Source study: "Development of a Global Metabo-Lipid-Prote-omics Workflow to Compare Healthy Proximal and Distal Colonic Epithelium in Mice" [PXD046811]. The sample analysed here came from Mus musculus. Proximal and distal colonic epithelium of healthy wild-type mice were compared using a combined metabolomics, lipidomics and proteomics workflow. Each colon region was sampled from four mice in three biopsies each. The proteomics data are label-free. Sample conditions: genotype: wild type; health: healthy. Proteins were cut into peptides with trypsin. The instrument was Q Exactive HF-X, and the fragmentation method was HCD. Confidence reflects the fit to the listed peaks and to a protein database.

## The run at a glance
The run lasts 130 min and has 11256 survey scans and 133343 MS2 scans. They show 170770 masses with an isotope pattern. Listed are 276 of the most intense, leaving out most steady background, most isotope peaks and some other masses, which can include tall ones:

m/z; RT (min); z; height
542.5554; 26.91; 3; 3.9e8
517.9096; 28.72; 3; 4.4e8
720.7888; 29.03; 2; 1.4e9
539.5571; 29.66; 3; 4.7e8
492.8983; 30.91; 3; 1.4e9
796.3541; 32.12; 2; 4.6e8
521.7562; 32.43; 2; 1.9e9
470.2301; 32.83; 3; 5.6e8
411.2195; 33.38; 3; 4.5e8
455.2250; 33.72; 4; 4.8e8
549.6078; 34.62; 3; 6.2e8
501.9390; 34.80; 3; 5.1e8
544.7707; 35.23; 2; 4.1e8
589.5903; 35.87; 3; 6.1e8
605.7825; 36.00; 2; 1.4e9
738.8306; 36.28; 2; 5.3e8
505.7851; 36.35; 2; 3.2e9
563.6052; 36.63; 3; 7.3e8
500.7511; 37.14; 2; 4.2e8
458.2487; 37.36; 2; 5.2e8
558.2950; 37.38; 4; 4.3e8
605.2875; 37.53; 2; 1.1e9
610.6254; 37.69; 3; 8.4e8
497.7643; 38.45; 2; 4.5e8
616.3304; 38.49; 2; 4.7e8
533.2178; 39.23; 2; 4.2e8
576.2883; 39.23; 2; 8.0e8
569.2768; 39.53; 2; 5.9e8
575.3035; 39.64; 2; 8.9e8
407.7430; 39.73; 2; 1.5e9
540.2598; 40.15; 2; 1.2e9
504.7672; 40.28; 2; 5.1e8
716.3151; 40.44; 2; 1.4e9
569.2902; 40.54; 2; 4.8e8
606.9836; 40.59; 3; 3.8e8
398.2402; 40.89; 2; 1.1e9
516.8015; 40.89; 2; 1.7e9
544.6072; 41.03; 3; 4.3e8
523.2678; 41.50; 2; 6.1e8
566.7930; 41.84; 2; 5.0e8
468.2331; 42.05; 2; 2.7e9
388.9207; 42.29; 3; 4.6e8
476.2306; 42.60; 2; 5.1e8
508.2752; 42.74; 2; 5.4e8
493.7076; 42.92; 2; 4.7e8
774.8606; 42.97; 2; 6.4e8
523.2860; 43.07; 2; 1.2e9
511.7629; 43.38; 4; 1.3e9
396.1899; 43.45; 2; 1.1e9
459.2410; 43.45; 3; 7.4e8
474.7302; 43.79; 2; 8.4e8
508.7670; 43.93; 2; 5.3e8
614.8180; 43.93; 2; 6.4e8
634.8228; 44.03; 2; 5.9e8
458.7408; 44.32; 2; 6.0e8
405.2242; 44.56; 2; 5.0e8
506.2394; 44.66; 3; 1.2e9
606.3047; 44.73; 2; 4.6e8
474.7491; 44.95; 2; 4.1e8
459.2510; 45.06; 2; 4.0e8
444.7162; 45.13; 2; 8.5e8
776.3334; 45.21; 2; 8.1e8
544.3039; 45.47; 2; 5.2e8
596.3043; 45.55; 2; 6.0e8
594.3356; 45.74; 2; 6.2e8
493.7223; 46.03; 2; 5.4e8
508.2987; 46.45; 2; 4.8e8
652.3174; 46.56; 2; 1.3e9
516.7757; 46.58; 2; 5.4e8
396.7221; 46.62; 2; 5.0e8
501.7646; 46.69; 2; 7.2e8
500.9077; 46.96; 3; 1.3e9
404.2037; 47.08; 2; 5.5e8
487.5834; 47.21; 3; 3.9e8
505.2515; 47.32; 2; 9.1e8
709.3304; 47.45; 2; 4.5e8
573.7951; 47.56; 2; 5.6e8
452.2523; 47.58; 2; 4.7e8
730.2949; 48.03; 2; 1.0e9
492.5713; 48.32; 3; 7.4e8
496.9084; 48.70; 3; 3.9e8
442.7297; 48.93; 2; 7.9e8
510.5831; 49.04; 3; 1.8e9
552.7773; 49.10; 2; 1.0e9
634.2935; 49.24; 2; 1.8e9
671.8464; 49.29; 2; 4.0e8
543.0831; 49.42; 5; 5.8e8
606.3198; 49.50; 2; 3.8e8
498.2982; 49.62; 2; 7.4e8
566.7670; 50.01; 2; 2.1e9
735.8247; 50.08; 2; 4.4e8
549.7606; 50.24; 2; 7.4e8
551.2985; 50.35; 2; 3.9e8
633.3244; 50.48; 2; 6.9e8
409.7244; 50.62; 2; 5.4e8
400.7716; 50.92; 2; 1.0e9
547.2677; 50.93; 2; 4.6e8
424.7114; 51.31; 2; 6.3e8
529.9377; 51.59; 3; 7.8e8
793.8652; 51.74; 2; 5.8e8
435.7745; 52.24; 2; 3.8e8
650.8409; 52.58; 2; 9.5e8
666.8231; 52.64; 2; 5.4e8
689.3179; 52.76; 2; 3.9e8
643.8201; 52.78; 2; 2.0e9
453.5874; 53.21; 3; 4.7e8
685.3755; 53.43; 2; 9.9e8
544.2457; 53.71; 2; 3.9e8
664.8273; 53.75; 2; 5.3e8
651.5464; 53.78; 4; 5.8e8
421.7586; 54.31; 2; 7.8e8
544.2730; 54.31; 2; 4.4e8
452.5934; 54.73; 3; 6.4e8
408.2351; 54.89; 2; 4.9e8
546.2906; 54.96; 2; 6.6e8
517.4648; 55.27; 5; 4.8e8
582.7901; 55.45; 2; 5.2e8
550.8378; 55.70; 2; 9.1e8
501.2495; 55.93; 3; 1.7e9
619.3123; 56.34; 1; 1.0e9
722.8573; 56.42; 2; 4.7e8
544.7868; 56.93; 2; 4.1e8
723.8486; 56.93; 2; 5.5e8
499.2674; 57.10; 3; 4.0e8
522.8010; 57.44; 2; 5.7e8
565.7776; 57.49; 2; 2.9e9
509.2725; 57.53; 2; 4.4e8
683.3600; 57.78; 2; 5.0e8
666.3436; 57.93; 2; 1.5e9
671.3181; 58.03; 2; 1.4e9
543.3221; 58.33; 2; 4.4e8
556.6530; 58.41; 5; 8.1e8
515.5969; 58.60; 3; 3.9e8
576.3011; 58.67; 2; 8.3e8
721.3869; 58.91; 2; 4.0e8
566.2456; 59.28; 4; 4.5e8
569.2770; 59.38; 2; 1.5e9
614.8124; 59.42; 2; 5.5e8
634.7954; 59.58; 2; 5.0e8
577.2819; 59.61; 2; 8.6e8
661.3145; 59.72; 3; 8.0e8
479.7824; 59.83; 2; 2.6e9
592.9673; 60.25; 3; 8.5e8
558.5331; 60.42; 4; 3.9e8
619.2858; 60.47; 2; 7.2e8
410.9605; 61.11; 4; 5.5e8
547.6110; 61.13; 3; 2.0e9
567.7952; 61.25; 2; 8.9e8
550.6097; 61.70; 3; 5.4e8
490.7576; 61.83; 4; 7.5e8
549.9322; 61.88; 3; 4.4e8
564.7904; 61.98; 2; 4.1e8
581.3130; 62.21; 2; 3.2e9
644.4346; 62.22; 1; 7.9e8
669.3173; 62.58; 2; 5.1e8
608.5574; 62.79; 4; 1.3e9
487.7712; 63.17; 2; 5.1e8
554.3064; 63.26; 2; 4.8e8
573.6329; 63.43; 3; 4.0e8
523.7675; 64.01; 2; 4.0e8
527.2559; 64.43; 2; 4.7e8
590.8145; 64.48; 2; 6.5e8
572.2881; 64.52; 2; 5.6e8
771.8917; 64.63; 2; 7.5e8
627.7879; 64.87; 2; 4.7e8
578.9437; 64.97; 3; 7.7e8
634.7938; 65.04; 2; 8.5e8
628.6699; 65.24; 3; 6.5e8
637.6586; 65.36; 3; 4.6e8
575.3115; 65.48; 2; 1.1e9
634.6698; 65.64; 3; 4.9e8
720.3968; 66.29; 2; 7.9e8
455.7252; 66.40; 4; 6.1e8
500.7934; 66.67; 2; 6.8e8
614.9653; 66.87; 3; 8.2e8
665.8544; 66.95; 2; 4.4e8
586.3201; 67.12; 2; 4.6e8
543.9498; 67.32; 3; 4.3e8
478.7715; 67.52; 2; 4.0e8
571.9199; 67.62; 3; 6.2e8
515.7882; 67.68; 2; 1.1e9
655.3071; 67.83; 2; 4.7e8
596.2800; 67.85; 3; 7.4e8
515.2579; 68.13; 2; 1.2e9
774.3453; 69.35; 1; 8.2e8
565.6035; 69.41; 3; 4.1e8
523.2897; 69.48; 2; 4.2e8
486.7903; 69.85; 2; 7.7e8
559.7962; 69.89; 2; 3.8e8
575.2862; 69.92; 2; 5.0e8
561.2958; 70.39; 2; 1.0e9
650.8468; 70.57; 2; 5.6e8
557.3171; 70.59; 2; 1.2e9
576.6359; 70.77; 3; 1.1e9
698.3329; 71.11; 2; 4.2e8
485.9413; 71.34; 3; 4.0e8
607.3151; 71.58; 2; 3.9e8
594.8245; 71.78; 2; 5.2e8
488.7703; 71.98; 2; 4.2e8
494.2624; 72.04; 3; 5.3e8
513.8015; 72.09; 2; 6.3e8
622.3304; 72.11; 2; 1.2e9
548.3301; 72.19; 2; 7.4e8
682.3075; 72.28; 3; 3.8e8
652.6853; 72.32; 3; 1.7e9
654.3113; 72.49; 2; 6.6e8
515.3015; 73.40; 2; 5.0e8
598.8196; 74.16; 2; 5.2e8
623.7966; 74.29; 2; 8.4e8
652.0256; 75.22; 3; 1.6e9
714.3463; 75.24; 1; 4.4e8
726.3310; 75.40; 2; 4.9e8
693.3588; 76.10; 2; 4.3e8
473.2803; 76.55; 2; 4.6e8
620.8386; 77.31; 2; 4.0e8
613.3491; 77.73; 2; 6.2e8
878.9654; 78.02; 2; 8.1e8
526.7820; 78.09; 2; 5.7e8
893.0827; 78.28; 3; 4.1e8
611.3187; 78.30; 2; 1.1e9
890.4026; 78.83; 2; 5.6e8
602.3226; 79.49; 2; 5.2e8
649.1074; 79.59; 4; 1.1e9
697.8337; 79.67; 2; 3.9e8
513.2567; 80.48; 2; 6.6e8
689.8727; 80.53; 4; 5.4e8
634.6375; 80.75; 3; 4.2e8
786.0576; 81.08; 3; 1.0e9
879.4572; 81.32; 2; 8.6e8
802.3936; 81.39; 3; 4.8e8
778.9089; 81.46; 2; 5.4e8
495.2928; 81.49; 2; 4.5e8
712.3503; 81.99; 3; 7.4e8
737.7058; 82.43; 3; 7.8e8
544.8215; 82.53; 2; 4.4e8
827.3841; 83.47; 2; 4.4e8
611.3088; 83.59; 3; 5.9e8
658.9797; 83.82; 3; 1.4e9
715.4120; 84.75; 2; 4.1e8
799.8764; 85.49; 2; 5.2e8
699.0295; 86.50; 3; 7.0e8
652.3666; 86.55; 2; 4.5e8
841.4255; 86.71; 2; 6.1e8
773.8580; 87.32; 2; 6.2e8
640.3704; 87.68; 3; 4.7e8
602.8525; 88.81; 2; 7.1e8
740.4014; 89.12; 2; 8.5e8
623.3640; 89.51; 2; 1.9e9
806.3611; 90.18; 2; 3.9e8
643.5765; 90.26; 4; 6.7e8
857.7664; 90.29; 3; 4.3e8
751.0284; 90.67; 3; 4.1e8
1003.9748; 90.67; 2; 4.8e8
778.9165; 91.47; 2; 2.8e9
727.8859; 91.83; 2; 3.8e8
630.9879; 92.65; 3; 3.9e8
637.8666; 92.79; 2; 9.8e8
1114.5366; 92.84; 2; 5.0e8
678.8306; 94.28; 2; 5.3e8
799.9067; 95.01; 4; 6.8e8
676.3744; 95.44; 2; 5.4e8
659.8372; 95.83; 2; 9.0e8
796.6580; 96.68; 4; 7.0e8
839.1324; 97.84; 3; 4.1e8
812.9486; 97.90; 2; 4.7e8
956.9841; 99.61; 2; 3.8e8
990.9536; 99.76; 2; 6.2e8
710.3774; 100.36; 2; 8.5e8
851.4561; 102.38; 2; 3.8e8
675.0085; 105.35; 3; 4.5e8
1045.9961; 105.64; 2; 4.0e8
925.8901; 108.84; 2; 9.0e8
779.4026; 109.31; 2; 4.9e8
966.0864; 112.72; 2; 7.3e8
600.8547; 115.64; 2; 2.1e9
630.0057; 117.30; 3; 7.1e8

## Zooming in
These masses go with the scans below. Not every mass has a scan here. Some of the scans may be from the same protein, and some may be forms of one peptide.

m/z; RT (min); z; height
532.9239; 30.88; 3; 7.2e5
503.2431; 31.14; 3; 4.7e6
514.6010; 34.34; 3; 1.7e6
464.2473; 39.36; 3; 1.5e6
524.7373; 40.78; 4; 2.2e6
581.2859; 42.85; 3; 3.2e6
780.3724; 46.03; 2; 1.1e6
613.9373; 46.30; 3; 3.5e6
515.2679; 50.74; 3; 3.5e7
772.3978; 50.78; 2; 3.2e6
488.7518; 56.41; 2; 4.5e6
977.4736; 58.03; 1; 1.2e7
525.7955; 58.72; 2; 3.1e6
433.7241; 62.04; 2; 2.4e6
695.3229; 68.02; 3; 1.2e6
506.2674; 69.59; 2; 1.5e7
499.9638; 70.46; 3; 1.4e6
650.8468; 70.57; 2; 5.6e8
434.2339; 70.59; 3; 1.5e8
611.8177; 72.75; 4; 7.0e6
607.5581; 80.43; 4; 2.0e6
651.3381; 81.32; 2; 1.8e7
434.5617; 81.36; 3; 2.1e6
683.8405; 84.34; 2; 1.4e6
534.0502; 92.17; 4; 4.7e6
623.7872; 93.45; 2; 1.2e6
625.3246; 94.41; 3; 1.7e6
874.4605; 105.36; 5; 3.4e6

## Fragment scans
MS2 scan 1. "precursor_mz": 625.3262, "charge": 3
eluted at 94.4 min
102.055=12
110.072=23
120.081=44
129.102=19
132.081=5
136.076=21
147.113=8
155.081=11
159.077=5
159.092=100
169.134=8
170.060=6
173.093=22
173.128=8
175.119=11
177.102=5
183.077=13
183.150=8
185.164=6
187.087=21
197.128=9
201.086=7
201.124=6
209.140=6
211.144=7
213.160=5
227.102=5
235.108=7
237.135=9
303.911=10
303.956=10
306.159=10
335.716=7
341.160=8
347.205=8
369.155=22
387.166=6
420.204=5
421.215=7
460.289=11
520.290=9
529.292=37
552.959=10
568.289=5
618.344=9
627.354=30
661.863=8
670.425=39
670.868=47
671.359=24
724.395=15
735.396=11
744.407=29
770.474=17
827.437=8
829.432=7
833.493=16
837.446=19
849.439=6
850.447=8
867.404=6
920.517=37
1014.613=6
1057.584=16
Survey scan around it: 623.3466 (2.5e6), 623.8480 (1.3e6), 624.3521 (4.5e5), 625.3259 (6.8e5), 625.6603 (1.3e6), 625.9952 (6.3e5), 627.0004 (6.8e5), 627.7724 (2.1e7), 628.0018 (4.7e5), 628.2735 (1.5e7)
Marked peaks: 175.12 [y1 +R]; 347.21 [y3 +AT]; 460.29 [y4 +L]; 670.43 [y6 +PL]; 335.72 [y6++]; 833.49 [y7 +Y]; 920.52 [y8 +S]; 1057.58 [y9 +H]; 529.29 [y9++]; 627.35 [y11++ +PV]; 670.87 [y12++ +S]; 744.41 [y13++ +F]; 837.45 [y14++ +W]; 201.09 [b2 +EA]; 387.17 [b3 +W]; 520.29 [y9-H2O++]; 618.34 [y11-H2O++]; 661.86 [y12-H2O++]; 735.40 [y13-H2O++]; 183.08 [b2-H2O]; 369.16 [b3-H2O]; 102.06 [a1]; 173.09 [a2]; 169.13 [int. PV-CO]; 183.15 [int. PL-CO]; 197.13 [int. PV]; 209.14 [int. VH-CO]; 211.14 [int. PL]; 235.11 [int. FS]; 237.14 [int. VH]; 110.07 [H immonium]; 120.08 [F immonium]; 136.08 [Y immonium]; 159.09 [W immonium]
Top hit: EAWFSPVHSYPLLATR
Confidence: 99%
From: Beta-1-syntrophin (Sntb1, Q99L88)

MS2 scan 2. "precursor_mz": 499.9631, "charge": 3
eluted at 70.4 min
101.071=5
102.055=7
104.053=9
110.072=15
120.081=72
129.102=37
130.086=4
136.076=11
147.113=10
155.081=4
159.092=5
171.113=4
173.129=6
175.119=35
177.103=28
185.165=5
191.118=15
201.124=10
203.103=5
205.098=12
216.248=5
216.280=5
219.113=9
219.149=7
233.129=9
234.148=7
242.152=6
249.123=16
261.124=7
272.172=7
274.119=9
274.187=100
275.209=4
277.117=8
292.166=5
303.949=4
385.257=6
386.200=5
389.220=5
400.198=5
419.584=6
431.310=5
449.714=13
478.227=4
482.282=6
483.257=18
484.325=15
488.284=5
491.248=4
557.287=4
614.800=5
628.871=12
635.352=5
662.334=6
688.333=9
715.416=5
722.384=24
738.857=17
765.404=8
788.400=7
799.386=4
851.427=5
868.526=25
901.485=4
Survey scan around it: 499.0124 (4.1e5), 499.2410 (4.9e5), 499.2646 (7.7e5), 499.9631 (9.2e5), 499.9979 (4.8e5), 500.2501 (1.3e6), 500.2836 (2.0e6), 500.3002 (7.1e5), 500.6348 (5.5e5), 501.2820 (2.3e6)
Marked peaks: 175.12 [y1 +R]; 272.17 [y2 +P]; 385.26 [y3 +I]; 484.33 [y4 +V]; 868.53 [y8]; 628.87 [y11++ +PYK]; 419.58 [y11+++]; 242.15 [b3 +AGL]; 101.07 [a2]; 136.08 [Y immonium]
Top hit: AGLPYKPSTVVIPR
Confidence: 90%
From: Claudin-15 (Cldn15, Q9Z0S5)

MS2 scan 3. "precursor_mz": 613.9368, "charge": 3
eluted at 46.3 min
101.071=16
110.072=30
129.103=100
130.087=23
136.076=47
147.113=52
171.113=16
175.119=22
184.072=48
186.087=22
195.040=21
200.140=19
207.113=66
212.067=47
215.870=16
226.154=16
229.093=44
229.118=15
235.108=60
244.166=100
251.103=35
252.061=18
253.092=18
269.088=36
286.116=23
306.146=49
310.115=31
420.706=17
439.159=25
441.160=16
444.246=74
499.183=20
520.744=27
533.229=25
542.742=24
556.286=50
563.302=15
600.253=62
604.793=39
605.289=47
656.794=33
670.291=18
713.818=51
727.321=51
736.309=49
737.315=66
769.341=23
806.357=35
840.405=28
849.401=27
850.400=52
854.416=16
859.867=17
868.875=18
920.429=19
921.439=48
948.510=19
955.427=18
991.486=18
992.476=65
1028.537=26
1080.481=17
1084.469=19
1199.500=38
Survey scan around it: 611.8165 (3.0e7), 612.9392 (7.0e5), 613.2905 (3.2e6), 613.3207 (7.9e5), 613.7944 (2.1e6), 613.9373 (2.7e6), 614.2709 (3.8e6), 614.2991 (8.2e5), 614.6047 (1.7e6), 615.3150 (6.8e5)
Marked peaks: 147.11 [y1 +K]; 244.17 [y2 +P]; 670.29 [y5 +HC(+57.02)E]; 727.32 [y6 +G]; 840.41 [y7 +L]; 420.71 [y7++]; 955.43 [y8 +D]; 1084.47 [y9 +E]; 542.74 [y9++]; 1199.50 [y10 +D]; 600.25 [y10++]; 656.79 [y11++ +L]; 713.82 [y12++ +N]; 806.36 [y14++ +GQ]; 229.09 [b2 +NN]; 286.12 [b3 +G]; 129.10 [y1-H2O]; 130.09 [y1-NH3]; 226.15 [y2-H2O]; 769.34 [y13-NH3++]; 212.07 [b2-NH3]; 269.09 [b3-NH3]; 101.07 [Q immonium]; 110.07 [H immonium]
Top hit: NNGQNLDEDLGHC(+57.02)EPK
Confidence: 99%
From: GrpE protein homolog 1, mitochondrial (Grpel1, Q99LP6)

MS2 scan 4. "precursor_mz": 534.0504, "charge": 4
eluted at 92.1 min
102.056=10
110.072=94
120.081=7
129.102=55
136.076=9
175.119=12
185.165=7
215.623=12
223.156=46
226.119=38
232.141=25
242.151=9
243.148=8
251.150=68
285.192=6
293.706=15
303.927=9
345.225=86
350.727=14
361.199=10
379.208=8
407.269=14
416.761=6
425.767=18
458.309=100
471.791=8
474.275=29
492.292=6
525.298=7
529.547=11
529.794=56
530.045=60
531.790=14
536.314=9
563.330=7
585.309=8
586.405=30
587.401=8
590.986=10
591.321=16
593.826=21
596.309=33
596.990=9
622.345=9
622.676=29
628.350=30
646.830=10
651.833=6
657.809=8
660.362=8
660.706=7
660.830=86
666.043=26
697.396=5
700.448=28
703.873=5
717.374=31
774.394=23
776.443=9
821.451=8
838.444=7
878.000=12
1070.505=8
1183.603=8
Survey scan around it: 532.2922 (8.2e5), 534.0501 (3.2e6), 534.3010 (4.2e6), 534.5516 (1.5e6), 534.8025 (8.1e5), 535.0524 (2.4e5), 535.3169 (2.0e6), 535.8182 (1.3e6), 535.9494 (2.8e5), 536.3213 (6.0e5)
Marked peaks: 175.12 [y1 +R]; 232.14 [y2 +G]; 345.23 [y3 +L]; 458.31 [y4 +L]; 586.41 [y5 +K]; 293.71 [y5++]; 700.45 [y6 +N]; 350.73 [y6++]; 407.27 [y7++ +L]; 471.79 [y8++ +E]; 536.31 [y9++ +E]; 593.83 [y10++ +D]; 821.45 [y14++]; 878.00 [y15++ +L]; 628.35 [y16+++ +Q]; 666.04 [y17+++ +L]; 251.15 [b2 +HL]; 379.21 [b3 +Q]; 492.29 [b4 +L]; 563.33 [b5 +A]; 416.76 [b7++ +IR]; 474.28 [b8++ +N(+0.98)]; 531.79 [b9++ +D]; 596.31 [b10++ +E]; 660.83 [b11++ +E]; 717.37 [b12++ +L]; 774.39 [b13++ +N]; 838.44 [b14++ +K]; 596.99 [b15+++ +L]; 285.19 [y5-NH3++]; 585.31 [y10-NH3++]; 361.20 [b3-H2O]; 223.16 [a2]; 529.55 [prec-H2O++++]; 529.79 [prec-NH3++++]; 242.15 [int. LQ]; 243.15 [int. NK]; 102.06 [E immonium]; 110.07 [H immonium]; 530.05 [prec-NH3++++ 13C]
Top hit: HLQLAIRN(+0.98)DEELNKLLGR
Confidence: 99%
From: Histone H2A type 1-B (H2ac4, C0HKE1) (or a close relative)

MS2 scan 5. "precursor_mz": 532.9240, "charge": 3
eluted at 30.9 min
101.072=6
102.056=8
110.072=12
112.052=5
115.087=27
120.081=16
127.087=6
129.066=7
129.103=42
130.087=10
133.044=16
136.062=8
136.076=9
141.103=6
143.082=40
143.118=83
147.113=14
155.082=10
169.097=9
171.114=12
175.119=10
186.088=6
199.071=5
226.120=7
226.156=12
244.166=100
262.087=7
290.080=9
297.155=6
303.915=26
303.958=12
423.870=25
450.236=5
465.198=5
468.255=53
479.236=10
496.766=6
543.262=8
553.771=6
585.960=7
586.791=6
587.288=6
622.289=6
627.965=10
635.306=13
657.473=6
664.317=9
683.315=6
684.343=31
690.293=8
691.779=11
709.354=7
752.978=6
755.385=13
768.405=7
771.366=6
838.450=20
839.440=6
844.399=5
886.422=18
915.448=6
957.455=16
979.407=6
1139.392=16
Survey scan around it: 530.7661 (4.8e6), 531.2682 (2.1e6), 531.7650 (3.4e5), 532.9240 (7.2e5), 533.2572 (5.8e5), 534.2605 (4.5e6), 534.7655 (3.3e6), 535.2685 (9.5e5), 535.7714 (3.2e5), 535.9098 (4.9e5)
Marked peaks: 175.12 [y1 +R]; 450.24 [y4 +TSS]; 587.29 [y5 +H]; 684.34 [y6 +P]; 755.39 [y7 +A]; 886.42 [y8 +M]; 957.46 [y9 +A]; 479.24 [y9++]; 543.26 [y10++ +Q]; 635.31 [y12++ +PS]; 143.08 [b2 +AA]; 683.32 [y14-H2O++]; 622.29 [b8-H2O]; 115.09 [a2]; 186.09 [int. AGG]; 101.07 [Q immonium]; 110.07 [H immonium]
Top hit: AAAGGPSQAMAPHTSSR
Confidence: 99%
From: Inositol hexakisphosphate and diphosphoinositol-pentakisphosphate kinase 2 (Ppip5k2, Q6ZQB6)

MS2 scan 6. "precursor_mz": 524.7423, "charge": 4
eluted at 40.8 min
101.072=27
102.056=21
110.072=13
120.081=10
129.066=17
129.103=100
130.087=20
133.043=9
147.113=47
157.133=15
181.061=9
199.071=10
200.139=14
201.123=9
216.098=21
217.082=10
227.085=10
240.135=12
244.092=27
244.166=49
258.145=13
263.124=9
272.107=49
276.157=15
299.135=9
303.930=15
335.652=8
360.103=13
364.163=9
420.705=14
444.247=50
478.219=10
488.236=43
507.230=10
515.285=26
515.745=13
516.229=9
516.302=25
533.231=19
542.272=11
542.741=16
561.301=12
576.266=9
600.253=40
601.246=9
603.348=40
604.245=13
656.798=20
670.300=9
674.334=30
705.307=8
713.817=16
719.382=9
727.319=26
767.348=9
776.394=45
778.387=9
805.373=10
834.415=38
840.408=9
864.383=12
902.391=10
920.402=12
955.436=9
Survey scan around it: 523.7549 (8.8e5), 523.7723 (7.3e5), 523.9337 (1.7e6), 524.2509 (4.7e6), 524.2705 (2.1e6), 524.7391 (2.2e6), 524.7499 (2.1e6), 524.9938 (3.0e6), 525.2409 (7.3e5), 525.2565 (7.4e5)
Relative to scan 3, this peptide measures about 256.15 Da heavier. Shared peaks include scan 3's y6, y7, y7++, y8, y9++, y10++, y11++ and y12++. Shifted by that mass: that scan's b3 to 542.27 (b5 here).
Marked peaks: 147.11 [y1 +K]; 244.17 [y2 +P]; 670.30 [y5 +HC(+57.02)E]; 335.65 [y5++]; 727.32 [y6 +G]; 364.16 [y6++]; 840.41 [y7 +L]; 420.71 [y7++]; 955.44 [y8 +D]; 478.22 [y8++]; 542.74 [y9++ +E]; 600.25 [y10++ +D]; 656.80 [y11++ +L]; 713.82 [y12++ +N]; 920.40 [y16++]; 542.27 [b5]; 129.10 [y1-H2O]; 130.09 [y1-NH3]; 240.14 [b2-NH3]; 263.12 [b5-NH3++]; 767.35 [b7-NH3]; 101.07 [a1]; 360.10 [int. DED]; 102.06 [E immonium]; 110.07 [H immonium]; 133.04 [C(cam) immonium]
Top hit: QKNNGQNLDEDLGHC(+57.02)EPK
Confidence: 99%
From: GrpE protein homolog 1, mitochondrial (Grpel1, Q99LP6)

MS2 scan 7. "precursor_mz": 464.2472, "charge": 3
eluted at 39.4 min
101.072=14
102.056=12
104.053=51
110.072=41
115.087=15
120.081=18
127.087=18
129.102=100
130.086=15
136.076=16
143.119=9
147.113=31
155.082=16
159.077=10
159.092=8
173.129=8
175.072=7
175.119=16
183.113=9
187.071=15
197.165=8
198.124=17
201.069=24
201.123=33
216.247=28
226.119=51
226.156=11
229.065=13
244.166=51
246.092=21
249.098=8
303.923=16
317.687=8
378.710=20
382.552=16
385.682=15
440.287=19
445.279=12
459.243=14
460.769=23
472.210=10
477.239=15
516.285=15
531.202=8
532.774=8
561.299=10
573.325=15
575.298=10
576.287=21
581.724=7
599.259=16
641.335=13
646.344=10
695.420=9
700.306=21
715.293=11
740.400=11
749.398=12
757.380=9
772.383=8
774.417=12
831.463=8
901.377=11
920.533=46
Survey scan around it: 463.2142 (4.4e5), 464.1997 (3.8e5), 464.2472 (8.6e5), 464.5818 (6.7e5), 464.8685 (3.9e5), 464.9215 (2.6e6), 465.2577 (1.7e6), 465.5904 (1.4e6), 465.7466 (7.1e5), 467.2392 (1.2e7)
Marked peaks: 147.11 [y1 +K]; 445.28 [y4 +AQV]; 695.42 [y6 +HI]; 920.53 [y8 +PQ]; 460.77 [y8++]; 573.33 [y10++ +PQ]; 382.55 [y10+++]; 246.09 [b2 +MN]; 129.10 [y1-H2O]; 130.09 [y1-NH3]; 516.29 [y9-NH3++]; 229.07 [b2-NH3]; 101.07 [Q immonium]; 104.05 [M immonium]; 110.07 [H immonium]
Top hit: MNPQPQHIAQVK
Confidence: 90%
From: Mast/stem cell growth factor receptor Kit (Kit, P05532)

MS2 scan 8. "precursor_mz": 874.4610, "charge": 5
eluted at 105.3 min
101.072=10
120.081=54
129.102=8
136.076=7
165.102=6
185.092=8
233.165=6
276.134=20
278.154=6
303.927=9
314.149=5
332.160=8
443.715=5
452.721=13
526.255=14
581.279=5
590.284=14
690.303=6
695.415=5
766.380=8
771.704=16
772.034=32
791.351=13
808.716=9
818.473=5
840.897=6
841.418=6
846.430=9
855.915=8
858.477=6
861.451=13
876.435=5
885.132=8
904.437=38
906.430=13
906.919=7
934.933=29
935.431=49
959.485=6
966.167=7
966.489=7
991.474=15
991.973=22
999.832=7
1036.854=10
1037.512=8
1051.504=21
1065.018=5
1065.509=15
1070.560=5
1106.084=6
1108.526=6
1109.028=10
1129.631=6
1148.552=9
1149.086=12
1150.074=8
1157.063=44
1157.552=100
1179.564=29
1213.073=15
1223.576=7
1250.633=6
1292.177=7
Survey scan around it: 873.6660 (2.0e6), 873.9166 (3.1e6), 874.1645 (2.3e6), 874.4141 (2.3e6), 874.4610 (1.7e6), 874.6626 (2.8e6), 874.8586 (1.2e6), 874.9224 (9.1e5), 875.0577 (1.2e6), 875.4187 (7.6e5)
Marked peaks: 1070.56 [y10]; 818.47 [y15++]; 1149.09 [y21++]; 861.45 [y24+++ +GDI]; 885.13 [y25+++ +A]; 966.17 [y27+++ +DQ]; 999.83 [y28+++ +T]; 695.42 [b6]; 858.48 [b7 +Y]; 1129.63 [b10 +LTG]; 129.10 [y1-H2O]; 101.07 [Q immonium]; 120.08 [F immonium]; 136.08 [Y immonium]
Top hit: EKNPLLYLTGIQTDQAGDISC(+57.02)TAEINPLKLPHTAPSVSFK as its M+1 isotope
Confidence: 25%
Close rivals: another sequence or form, probability 75%
From: Integrin alpha-2 (Itga2, Q62469), if the peptide is right

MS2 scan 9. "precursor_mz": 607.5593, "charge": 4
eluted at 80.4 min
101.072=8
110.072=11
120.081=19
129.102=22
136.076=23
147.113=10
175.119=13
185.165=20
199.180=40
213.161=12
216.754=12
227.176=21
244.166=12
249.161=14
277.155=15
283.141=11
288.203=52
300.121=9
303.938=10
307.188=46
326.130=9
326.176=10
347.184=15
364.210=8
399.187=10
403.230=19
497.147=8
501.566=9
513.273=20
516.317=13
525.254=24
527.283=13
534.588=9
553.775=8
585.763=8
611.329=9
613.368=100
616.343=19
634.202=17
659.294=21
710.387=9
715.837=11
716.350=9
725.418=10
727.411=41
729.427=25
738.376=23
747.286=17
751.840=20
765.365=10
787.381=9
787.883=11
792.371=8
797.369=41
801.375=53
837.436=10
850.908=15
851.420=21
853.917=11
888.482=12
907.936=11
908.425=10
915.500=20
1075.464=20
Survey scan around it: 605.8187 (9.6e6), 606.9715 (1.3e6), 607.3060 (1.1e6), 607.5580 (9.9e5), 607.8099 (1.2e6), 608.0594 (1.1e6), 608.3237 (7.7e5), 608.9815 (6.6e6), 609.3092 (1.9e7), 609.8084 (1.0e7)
Marked peaks: 175.12 [y1 +R]; 288.20 [y2 +L]; 403.23 [y3 +D]; 516.32 [y4 +L]; 613.37 [y5 +P]; 307.19 [y5++]; 727.41 [y6 +N]; 364.21 [y6++]; 497.15 [b4]; 634.20 [b5 +H]; 747.29 [b6 +I]; 1075.46 [b9 +SIQ]; 751.84 [b13++]; 501.57 [b13+++]; 801.38 [b14++ +V]; 534.59 [b14+++]; 850.91 [b15++ +V]; 907.94 [b16++ +N]; 710.39 [y6-NH3]; 792.37 [b14-H2O++]; 300.12 [int. PSD]; 399.19 [int. PSDV]; 101.07 [Q immonium]; 110.07 [H immonium]
Top hit: C(+39.99)SEHHISIQKPSDVVNPLDLR
Confidence: 70%
Close rivals: another sequence or form, probability 30%
From: Integrin alpha-2 (Itga2, Q62469), if the peptide is right

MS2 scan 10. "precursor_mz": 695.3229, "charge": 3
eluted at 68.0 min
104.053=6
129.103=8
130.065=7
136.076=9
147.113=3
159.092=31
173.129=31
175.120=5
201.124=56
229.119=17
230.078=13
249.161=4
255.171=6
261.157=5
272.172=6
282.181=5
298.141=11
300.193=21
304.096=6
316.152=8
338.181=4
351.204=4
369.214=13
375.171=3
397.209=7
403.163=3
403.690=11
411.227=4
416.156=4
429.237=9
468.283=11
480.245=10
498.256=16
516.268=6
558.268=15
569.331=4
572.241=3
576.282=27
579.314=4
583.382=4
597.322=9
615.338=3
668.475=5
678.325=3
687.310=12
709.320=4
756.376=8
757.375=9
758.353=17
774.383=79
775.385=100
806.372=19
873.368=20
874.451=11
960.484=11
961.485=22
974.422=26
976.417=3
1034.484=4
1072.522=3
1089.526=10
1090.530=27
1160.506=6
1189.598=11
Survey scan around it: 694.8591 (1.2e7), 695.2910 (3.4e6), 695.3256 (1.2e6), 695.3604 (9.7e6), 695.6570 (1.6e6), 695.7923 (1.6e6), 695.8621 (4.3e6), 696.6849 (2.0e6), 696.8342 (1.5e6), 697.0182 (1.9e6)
Marked peaks: 147.11 [y1 +K]; 709.32 [y6]; 806.37 [y7 +P]; 403.69 [y7++]; 1034.48 [y9 +DL]; 304.10 [b3 +MGD]; 403.16 [b4 +V]; 129.10 [y1-H2O]; 687.31 [y12-NH3++]; 375.17 [a4]; 104.05 [M immonium]; 136.08 [Y immonium]
Top hit: MGDVYKC(+57.02)PVDLPTATC(+57.02)EK
Confidence: 90%
From: Integrin alpha-2 (Itga2, Q62469)
Probable co-eluting peptide: SLVESVPTPSMNK (2+, m/z 694.86): 201.12 [b2]; 261.16 [y2]; 300.19 [b3]; 429.24 [b4]; 516.27 [b5]; 576.28 [y5]; 615.34 [b6]; 774.38 [y7]; 960.48 [y9]; 1089.53 [y10]

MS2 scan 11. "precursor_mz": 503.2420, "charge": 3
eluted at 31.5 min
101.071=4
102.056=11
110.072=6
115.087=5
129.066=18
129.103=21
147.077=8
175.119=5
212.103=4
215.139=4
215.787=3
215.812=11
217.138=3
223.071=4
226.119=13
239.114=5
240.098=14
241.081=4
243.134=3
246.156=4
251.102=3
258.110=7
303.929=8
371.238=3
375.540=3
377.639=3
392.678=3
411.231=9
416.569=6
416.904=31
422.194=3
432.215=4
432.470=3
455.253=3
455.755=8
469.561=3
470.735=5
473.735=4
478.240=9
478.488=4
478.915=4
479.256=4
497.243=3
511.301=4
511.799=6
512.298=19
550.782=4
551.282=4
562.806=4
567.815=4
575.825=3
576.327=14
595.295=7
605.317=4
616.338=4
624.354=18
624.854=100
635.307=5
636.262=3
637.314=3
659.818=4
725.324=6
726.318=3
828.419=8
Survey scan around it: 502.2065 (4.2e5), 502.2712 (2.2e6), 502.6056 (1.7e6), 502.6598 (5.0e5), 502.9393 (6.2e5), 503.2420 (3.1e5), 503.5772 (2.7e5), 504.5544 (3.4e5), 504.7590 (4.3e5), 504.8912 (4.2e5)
Marked peaks: 175.12 [y1 +R]; 725.32 [y6]; 635.31 [y11++]; 469.56 [y12+++ +H]; 239.11 [b2 +TH]; 478.24 [y4-H2O]; 497.24 [prec-H2O+++]; 110.07 [H immonium]
Top hit: THTDSIKDNSSFR
Confidence: 90%
From: Eukaryotic translation initiation factor 4E type 2 (Eif4e2, Q9D334)

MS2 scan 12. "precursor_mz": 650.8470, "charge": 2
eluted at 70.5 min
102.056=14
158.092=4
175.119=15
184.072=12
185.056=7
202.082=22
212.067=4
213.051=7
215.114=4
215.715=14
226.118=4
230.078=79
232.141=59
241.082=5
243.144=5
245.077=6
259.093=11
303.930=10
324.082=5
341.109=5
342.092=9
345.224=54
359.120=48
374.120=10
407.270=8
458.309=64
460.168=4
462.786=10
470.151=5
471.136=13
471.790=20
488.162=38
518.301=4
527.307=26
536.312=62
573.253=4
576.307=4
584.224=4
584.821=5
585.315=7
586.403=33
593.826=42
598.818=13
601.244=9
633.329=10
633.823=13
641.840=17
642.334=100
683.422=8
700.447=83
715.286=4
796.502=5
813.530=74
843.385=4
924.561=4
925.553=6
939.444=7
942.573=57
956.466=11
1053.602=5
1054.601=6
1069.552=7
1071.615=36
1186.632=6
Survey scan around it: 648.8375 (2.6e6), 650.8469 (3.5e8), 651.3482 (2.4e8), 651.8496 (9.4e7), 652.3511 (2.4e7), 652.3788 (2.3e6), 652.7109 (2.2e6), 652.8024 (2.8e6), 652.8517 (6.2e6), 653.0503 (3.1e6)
Compared with scan 4, this peptide measures about 832.49 Da lighter. Shared peaks include scan 4's y3, y4, y5, y6, y7++, y8++, y9++ and y10++.
Marked peaks: 175.12 [y1 +R]; 232.14 [y2 +G]; 345.22 [y3 +L]; 458.31 [y4 +L]; 586.40 [y5 +K]; 700.45 [y6 +N]; 813.53 [y7 +L]; 407.27 [y7++]; 942.57 [y8 +E]; 471.79 [y8++]; 1071.62 [y9 +E]; 536.31 [y9++]; 1186.63 [y10 +D]; 593.83 [y10++]; 230.08 [b2 +ND]; 359.12 [b3 +E]; 488.16 [b4 +E]; 601.24 [b5 +L]; 715.29 [b6 +N]; 843.39 [b7 +K]; 956.47 [b8 +L]; 1069.55 [b9 +L]; 158.09 [y1-NH3]; 215.11 [y2-NH3]; 683.42 [y6-NH3]; 796.50 [y7-NH3]; 924.56 [y8-H2O]; 925.55 [y8-NH3]; 462.79 [y8-H2O++]; 1053.60 [y9-H2O]; 527.31 [y9-H2O++]; 584.82 [y10-H2O++]; 585.32 [y10-NH3++]; 212.07 [b2-H2O]; 213.05 [b2-NH3]; 341.11 [b3-H2O]; 342.09 [b3-NH3]; 470.15 [b4-H2O]; 471.14 [b4-NH3]; 584.22 [b5-NH3]; 939.44 [b8-NH3]; 202.08 [a2]; 460.17 [a4]; 573.25 [a5]; 641.84 [prec-H2O++]; 642.33 [prec-NH3++]; 241.08 [int. EE-H2O]; 243.14 [int. NK]; 245.08 [int. DE]; 259.09 [int. EE]; 374.12 [int. DEE]; 102.06 [E immonium]; 1054.60 [y9-H2O 13C]
Top hit: NDEELNKLLGR
Confidence: 99%
From: Histone H2A type 1-B (H2ac4, C0HKE1) (or a close relative)

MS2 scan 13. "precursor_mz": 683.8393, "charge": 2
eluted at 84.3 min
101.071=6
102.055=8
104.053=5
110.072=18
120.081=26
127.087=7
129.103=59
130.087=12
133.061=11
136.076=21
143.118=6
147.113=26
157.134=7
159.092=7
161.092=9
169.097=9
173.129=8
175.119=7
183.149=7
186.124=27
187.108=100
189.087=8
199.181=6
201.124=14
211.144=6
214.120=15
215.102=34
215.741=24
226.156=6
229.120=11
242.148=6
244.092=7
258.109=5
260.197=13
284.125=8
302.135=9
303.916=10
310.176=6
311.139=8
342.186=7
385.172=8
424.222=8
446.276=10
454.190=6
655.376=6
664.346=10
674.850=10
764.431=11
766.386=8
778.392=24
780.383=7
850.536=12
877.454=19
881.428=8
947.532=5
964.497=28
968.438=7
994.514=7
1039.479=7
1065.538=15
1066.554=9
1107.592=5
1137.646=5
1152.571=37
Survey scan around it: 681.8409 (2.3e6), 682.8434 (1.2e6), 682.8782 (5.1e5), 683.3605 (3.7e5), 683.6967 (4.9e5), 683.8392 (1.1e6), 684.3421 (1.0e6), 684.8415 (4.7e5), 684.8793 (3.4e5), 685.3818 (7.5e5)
Marked peaks: 147.11 [y1 +K]; 260.20 [y2 +L]; 446.28 [y3 +W]; 664.35 [y5 +SM]; 778.39 [y6 +N]; 877.45 [y7 +V]; 964.50 [y8 +S]; 1065.54 [y9 +T]; 1152.57 [y10 +S]; 215.10 [b2 +DV]; 302.14 [b3 +S]; 129.10 [y1-H2O]; 130.09 [y1-NH3]; 284.13 [b3-H2O]; 385.17 [b4-H2O]; 187.11 [a2]; 161.09 [int. ST-CO]; 186.12 [int. VN-CO]; 189.09 [int. ST]; 214.12 [int. VN]; 104.05 [M immonium]; 159.09 [W immonium]
Top hit: DVSTSVNSMWLK
Confidence: 99%
From: Mast/stem cell growth factor receptor Kit (Kit, P05532)

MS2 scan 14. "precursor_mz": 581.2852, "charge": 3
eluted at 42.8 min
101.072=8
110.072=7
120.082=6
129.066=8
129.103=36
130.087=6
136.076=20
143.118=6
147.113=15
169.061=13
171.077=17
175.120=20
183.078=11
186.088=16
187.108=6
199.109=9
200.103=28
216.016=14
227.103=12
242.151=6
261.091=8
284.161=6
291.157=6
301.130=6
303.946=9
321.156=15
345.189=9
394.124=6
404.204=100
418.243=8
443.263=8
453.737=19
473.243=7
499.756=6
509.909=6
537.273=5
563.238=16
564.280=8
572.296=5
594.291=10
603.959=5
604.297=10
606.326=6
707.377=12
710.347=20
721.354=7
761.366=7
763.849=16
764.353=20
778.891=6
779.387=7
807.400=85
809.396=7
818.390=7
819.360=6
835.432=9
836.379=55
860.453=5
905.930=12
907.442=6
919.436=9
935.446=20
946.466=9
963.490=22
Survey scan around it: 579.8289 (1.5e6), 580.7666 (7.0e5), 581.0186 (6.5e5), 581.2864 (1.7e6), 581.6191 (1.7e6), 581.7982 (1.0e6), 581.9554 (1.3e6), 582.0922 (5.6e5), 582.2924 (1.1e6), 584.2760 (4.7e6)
Marked peaks: 175.12 [y1 +R]; 418.24 [y3 +KD]; 291.16 [y4++ +Y]; 710.35 [y5 +E]; 807.40 [y6 +P]; 404.20 [y6++]; 453.74 [y7++ +V]; 763.85 [y12++]; 443.26 [b4]; 606.33 [b5 +Y]; 721.35 [b6 +D]; 836.38 [b7 +D]; 935.45 [b8 +V]; 564.28 [y4-NH3]; 199.11 [b2-NH3]; 819.36 [b7-NH3]; 187.11 [int. SV]; 227.10 [int. PE]; 394.12 [int. YDD]; 101.07 [Q immonium]; 136.08 [Y immonium]; 764.35 [y12++ 13C]
Top hit: KSVQYDDVPEYKDR
Confidence: 99%
From: CD166 antigen (Alcam, Q61490)

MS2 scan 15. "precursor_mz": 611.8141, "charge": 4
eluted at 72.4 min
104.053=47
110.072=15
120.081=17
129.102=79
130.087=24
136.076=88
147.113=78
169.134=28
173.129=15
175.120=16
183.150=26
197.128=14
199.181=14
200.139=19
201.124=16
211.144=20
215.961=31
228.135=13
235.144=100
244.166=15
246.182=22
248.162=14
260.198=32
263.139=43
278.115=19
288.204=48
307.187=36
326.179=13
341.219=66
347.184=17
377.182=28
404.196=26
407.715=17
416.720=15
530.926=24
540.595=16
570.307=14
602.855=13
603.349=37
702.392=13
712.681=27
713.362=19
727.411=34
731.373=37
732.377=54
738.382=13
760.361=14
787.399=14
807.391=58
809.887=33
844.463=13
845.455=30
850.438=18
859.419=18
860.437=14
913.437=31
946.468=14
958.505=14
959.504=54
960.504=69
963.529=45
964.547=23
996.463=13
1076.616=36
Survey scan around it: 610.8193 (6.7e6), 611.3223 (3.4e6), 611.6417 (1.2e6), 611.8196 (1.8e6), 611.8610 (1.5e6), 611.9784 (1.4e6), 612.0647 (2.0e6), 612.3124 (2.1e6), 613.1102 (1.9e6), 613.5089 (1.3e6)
Marked peaks: 175.12 [y1 +R]; 288.20 [y2 +L]; 307.19 [y5++ +PLD]; 727.41 [y6 +N]; 809.89 [b14++]; 859.42 [b15++ +V]; 110.07 [H immonium]
Top hit: C(+57.02)SEHHISIQKPSDVVNPLDLR
Confidence: 90%
From: Integrin alpha-2 (Itga2, Q62469)
Probable co-eluting peptide: VYNIEFNPPK (2+, m/z 610.81): 147.11 [y1]; 244.17 [y2]; 263.14 [b2]; 341.22 [y3]; 377.18 [b3]; 731.37 [y6]; 844.46 [y7]; 958.51 [y8]

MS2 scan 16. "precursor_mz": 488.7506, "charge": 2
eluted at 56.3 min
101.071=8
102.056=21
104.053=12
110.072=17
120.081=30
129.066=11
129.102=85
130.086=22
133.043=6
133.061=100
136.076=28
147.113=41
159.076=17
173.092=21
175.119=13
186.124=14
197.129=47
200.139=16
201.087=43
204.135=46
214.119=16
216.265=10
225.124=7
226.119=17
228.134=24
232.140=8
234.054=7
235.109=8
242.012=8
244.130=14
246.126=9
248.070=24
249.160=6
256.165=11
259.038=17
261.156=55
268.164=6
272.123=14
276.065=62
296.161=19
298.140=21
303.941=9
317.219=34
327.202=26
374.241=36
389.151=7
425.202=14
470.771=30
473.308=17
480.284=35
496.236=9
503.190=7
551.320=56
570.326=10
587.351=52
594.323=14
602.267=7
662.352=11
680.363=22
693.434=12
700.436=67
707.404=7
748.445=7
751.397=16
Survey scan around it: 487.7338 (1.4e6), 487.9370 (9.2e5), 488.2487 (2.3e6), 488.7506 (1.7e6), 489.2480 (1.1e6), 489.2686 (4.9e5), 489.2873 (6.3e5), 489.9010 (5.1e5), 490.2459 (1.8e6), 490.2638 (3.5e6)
Marked peaks: 147.11 [y1 +K]; 261.16 [y2 +N]; 374.24 [y3 +L]; 473.31 [y4 +V]; 587.35 [y5 +N]; 700.44 [y6 +L]; 276.07 [b2 +DC(+57.02)]; 389.15 [b3 +L]; 503.19 [b4 +N]; 602.27 [b5 +V]; 129.10 [y1-H2O]; 130.09 [y1-NH3]; 244.13 [y2-NH3]; 570.33 [y5-NH3]; 248.07 [a2]; 327.20 [int. LNV]; 133.04 [C(cam) immonium]
Top hit: DC(+57.02)LNVLNK as its M+1 isotope
Confidence: 90%
Close rivals: EKGQC(+57.02)GIGK, probability 5%
From: Prefoldin subunit 5 (Pfdn5, Q9WU28)

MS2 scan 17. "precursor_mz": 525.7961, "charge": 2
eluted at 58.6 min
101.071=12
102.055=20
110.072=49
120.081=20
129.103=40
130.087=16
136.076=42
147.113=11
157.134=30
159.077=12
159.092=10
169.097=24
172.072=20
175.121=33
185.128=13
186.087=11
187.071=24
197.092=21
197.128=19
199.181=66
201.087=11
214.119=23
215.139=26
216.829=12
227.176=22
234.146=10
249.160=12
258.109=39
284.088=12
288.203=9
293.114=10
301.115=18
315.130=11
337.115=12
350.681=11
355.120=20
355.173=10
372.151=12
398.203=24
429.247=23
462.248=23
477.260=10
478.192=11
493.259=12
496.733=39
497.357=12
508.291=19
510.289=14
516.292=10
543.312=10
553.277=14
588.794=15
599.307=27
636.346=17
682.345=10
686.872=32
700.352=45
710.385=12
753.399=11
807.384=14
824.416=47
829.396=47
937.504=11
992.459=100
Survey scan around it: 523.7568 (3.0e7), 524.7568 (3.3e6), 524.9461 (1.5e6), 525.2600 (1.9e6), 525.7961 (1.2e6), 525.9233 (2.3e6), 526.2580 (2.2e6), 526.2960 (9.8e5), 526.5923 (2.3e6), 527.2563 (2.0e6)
Marked peaks: 147.11 [y1 +K]; 234.15 [y2 +S]; 510.29 [y4 +YI]; 710.39 [y6 +AE]; 824.42 [y7 +N]; 937.50 [y8 +L]; 227.18 [b2 +LL]; 129.10 [y1-H2O]; 130.09 [y1-NH3]; 493.26 [y4-NH3]; 807.38 [y7-NH3]; 199.18 [a2]; 315.13 [int. NAE]; 478.19 [int. NAEY]; 102.06 [E immonium]; 136.08 [Y immonium]
Top hit: LLNAEYISK
Confidence: 99%
From: Actin-binding LIM protein 2 (Ablim2, Q8BL65)
Probable co-eluting peptide: VNGEAIYETHTWR (3+, m/z 525.92): 175.12 [y1]; 214.12 [b2]; 462.25 [y3]; 599.31 [y4]; 700.35 [y5]; 829.40 [y6]; 992.46 [y7]

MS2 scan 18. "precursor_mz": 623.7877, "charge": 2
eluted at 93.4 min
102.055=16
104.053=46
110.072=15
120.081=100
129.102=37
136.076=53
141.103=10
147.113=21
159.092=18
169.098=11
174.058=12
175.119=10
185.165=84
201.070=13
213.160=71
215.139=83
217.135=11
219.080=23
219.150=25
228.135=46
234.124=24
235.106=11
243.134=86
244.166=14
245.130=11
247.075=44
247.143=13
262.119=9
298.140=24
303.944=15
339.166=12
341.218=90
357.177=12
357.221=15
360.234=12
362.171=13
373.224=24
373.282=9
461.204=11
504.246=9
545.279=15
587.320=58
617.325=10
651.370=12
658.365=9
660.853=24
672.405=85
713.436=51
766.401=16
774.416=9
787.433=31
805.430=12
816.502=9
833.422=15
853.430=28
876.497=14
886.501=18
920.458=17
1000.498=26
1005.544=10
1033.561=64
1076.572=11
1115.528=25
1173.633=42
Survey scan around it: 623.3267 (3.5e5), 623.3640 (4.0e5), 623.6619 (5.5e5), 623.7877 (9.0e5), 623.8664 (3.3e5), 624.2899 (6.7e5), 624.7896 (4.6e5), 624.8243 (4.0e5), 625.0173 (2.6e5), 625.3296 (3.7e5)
Marked peaks: 147.11 [y1 +K]; 373.28 [y3 +LL]; 651.37 [y5 +YD]; 766.40 [y6 +D]; 853.43 [y7 +S]; 1000.50 [y8 +F]; 1115.53 [y9 +D]; 247.08 [b2 +MD]; 129.10 [y1-H2O]; 219.08 [a2]; 104.05 [M immonium]; 120.08 [F immonium]; 136.08 [Y immonium]
Top hit: MDFSDYDLLK
Confidence: 99%
From: Meprin A subunit beta (Mep1b, Q61847)

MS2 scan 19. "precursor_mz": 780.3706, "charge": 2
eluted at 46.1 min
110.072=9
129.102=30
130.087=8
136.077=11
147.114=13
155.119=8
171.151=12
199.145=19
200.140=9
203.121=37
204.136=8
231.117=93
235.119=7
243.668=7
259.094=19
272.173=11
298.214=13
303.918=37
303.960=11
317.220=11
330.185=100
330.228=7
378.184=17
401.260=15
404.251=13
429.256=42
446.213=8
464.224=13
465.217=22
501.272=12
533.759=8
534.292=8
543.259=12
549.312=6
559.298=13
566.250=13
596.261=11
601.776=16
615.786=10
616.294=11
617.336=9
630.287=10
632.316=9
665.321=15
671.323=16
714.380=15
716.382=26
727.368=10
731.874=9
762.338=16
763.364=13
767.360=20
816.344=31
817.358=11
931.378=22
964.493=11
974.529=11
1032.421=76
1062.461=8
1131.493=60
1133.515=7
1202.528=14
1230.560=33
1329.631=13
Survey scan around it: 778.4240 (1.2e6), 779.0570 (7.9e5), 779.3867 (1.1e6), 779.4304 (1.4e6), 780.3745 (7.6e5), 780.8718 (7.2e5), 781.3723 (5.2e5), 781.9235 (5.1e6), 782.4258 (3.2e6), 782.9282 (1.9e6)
Marked peaks: 147.11 [y1 +K]; 543.26 [y5]; 630.29 [y6 +S]; 816.34 [y8 +GE]; 931.38 [y9 +D]; 1032.42 [y10 +T]; 1131.49 [y11 +V]; 566.25 [y11++]; 1230.56 [y12 +V]; 615.79 [y12++]; 1329.63 [y13 +V]; 665.32 [y13++]; 231.12 [b2 +VM]; 330.19 [b3 +V]; 429.26 [b4 +V]; 129.10 [y1-H2O]; 130.09 [y1-NH3]; 203.12 [a2]; 401.26 [a4]; 171.15 [int. VV-CO]; 199.15 [int. VV]; 298.21 [int. VVV]; 110.07 [H immonium]
Top hit: VMVVVTDGESHDGSK
Confidence: 99%
From: Integrin alpha-2 (Itga2, Q62469)

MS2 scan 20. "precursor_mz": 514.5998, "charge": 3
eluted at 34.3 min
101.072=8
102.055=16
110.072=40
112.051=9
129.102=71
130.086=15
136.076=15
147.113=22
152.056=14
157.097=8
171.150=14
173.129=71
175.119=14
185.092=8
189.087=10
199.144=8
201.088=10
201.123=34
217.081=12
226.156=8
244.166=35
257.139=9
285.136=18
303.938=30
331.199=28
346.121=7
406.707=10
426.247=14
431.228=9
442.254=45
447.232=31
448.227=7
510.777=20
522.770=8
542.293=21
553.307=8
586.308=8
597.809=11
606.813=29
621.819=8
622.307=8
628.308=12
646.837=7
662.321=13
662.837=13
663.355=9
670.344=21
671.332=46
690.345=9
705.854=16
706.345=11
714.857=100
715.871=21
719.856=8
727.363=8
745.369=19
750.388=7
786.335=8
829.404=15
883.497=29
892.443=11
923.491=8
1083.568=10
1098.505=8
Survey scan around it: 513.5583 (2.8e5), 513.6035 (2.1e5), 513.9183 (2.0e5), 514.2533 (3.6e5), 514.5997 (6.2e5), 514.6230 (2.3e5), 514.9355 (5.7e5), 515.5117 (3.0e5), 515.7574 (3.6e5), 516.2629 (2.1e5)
Marked peaks: 147.11 [y1 +K]; 331.20 [y3 +PS]; 883.50 [y8]; 442.25 [y8++]; 1083.57 [y10 +AE]; 542.29 [y10++]; 606.81 [y11++ +E]; 671.33 [y12++ +E]; 714.86 [y13++ +S]; 201.12 [b2 +LS]; 129.10 [y1-H2O]; 130.09 [y1-NH3]; 157.10 [y3-H2O++]; 597.81 [y11-H2O++]; 662.32 [y12-H2O++]; 705.85 [y13-H2O++]; 706.35 [y13-NH3++]; 173.13 [a2]; 185.09 [int. PS]; 189.09 [int. SE-CO]; 201.09 [int. EA]; 217.08 [int. SE]; 553.31 [int. PRPTT]; 102.06 [E immonium]
Top hit: LSEEAEPRPTTPSK
Confidence: 95%
From: Serine/threonine-protein kinase 10 (Stk10, O55098)

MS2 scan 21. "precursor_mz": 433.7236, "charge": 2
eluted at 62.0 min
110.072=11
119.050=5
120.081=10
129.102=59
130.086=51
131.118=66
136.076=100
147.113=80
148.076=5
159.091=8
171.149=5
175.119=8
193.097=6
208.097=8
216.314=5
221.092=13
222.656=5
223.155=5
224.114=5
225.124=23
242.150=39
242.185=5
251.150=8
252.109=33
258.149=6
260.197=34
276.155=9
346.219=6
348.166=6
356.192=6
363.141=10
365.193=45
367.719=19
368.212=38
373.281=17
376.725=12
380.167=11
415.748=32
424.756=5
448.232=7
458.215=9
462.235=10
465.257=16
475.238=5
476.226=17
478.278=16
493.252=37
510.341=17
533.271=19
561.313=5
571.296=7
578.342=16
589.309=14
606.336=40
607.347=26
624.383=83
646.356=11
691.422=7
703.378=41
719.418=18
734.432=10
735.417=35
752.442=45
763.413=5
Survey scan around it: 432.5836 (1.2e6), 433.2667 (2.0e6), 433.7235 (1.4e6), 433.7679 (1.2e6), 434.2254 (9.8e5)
Marked peaks: 147.11 [y1 +K]; 276.16 [y2 +E]; 462.24 [y3 +W]; 533.27 [y4 +A]; 646.36 [y5 +L]; 703.38 [y6 +G]; 221.09 [b2 +YG]; 129.10 [y1-H2O]; 130.09 [y1-NH3]; 193.10 [a2]; 242.15 [int. GLA]; 136.08 [Y immonium]; 159.09 [W immonium]
Top hit: YGLAWEK
Confidence: 99%
From: Delta(14)-sterol reductase LBR (Lbr, Q3U9G9)

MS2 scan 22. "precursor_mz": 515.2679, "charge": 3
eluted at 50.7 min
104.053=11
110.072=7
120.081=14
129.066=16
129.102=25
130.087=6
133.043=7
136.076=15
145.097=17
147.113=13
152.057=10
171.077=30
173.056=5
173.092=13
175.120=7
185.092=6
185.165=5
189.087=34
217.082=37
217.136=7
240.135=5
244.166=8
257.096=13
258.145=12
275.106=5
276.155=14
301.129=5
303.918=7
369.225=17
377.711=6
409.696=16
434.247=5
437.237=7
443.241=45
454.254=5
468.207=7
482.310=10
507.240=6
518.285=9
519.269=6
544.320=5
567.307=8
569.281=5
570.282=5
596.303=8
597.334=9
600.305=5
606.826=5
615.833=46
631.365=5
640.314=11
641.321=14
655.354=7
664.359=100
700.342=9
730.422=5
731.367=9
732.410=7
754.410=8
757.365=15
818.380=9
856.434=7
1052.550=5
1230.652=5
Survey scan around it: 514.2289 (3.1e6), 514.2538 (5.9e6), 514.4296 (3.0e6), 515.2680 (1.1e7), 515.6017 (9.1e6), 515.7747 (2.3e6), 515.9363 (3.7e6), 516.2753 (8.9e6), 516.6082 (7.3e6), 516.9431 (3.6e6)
Marked peaks: 147.11 [y1 +K]; 276.16 [y2 +E]; 518.29 [y4 +LE]; 631.37 [y5 +L]; 732.41 [y6 +T]; 567.31 [y10++]; 1230.65 [y11 +P]; 615.83 [y11++]; 664.36 [y12++ +P]; 443.24 [y12+++]; 217.08 [b2 +TD]; 129.10 [y1-H2O]; 130.09 [y1-NH3]; 258.15 [y2-H2O]; 606.83 [y11-H2O++]; 655.35 [y12-H2O++]; 189.09 [a2]; 468.21 [int. PPSAD]; 596.30 [int. PPSADK]
Top hit: TDPPSADKTLLEEK
Confidence: 99%
From: GrpE protein homolog 1, mitochondrial (Grpel1, Q99LP6)
Probable co-eluting peptide: TAVC(+57.02)DIPPR (2+, m/z 514.76): 173.09 [b2]; 175.12 [y1]; 369.23 [y3]; 482.31 [y4]; 597.33 [y5]; 757.37 [y6]; 856.43 [y7]

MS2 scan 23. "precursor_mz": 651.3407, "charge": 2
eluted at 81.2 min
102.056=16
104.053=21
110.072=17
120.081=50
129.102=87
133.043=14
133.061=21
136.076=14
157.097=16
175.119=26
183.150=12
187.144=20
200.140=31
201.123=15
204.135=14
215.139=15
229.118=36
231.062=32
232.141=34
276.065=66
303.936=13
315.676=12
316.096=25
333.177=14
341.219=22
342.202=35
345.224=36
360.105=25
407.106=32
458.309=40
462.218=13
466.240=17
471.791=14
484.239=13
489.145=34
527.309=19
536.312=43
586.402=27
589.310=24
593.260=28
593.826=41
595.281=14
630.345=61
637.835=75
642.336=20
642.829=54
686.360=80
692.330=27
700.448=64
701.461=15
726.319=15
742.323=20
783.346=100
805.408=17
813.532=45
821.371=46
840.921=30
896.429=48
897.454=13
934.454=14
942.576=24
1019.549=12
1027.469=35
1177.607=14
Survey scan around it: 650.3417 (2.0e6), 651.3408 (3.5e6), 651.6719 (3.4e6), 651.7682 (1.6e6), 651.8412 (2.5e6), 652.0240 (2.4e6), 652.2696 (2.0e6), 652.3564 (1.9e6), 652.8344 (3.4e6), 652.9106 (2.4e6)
Relative to scan 12, this peptide measures about 0.99 Da heavier. The peaks in common include that scan's y4, y5, y6, y7, y8, y8++, y9++ and y10++. Moved by the same mass: scan 12's b2 to 231.06, b3 to 360.11, b4 to 489.15.
Marked peaks: 175.12 [y1 +R]; 232.14 [y2 +G]; 345.22 [y3 +L]; 458.31 [y4 +L]; 586.40 [y5 +K]; 700.45 [y6 +N]; 813.53 [y7 +L]; 942.58 [y8 +E]; 471.79 [y8++]; 536.31 [y9++ +E]; 593.83 [y10++ +D]; 231.06 [b2 +N(+0.98)D]; 360.11 [b3 +E]; 489.15 [b4 +E]; 527.31 [y9-H2O++]; 642.34 [prec-H2O++]; 642.83 [prec-NH3++]; 102.06 [E immonium]
Top hit: N(+0.98)DEELNKLLGR
Confidence: 99%
From: Histone H2A type 1-B (H2ac4, C0HKE1) (or a close relative)

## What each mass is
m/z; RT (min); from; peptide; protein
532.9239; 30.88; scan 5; AAAGGPSQAMAPHTSSR; Ppip5k2
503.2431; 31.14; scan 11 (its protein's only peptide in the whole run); THTDSIKDNSSFR; Eif4e2 (rests on one peptide)
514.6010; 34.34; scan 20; LSEEAEPRPTTPSK; Stk10
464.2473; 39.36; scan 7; MNPQPQHIAQVK; Kit
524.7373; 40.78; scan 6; QKNNGQNLDEDLGHC(+57.02)EPK; Grpel1
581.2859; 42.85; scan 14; KSVQYDDVPEYKDR; Alcam
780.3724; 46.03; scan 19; VMVVVTDGESHDGSK; Itga2
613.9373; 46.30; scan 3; NNGQNLDEDLGHC(+57.02)EPK; Grpel1
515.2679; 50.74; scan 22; TDPPSADKTLLEEK; Grpel1
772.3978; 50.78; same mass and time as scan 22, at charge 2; TDPPSADKTLLEEK; Grpel1
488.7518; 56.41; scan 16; DC(+57.02)LNVLNK as its M+1 isotope; Pfdn5
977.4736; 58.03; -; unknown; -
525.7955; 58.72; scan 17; LLNAEYISK; Ablim2
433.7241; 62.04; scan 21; YGLAWEK; Lbr
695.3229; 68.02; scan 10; MGDVYKC(+57.02)PVDLPTATC(+57.02)EK; Itga2
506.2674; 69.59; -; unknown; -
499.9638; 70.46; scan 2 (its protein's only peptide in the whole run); AGLPYKPSTVVIPR; Cldn15 (rests on one peptide)
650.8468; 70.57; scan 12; NDEELNKLLGR; H2ac4 (or a close relative)
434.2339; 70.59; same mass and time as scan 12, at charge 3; NDEELNKLLGR; H2ac4 (or a close relative)
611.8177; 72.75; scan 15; C(+57.02)SEHHISIQKPSDVVNPLDLR; Itga2
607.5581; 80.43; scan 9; C(+39.99)SEHHISIQKPSDVVNPLDLR (uncertain); Itga2, if the peptide is right
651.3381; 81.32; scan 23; N(+0.98)DEELNKLLGR; H2ac4 (or a close relative)
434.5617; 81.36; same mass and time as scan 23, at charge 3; N(+0.98)DEELNKLLGR; H2ac4 (or a close relative)
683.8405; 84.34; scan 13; DVSTSVNSMWLK; Kit
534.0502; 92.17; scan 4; HLQLAIRN(+0.98)DEELNKLLGR; H2ac4 (or a close relative)
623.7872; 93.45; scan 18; MDFSDYDLLK; Mep1b
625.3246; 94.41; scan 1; EAWFSPVHSYPLLATR; Sntb1
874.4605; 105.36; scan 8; EKNPLLYLTGIQTDQAGDISC(+57.02)TAEINPLKLPHTAPSVSFK as its M+1 isotope (only a guess); Itga2, if the peptide is right

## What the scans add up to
- Scans 3, 6 and 22: 3 peptides of GrpE protein homolog 1, mitochondrial (Grpel1, Q99LP6). These scans cover residues 33-64 of its 217 residues.
- Scans 4, 12 and 23: 2 peptides of Histone H2A type 1-B (H2ac4, C0HKE1). These scans cover residues 83-100 of its 130 residues. Each could also come from a close relative.
- Scans 7 and 13: 2 peptides of Mast/stem cell growth factor receptor Kit (Kit, P05532). These scans cover residues 238-261 of its 979 residues.
- Scans 10, 15 and 19: 3 peptides of Integrin alpha-2 (Itga2, Q62469). These scans cover residues 74-91, 274-288 and 734-754 of its 1178 residues. Scans 8 and 9 may belong here too.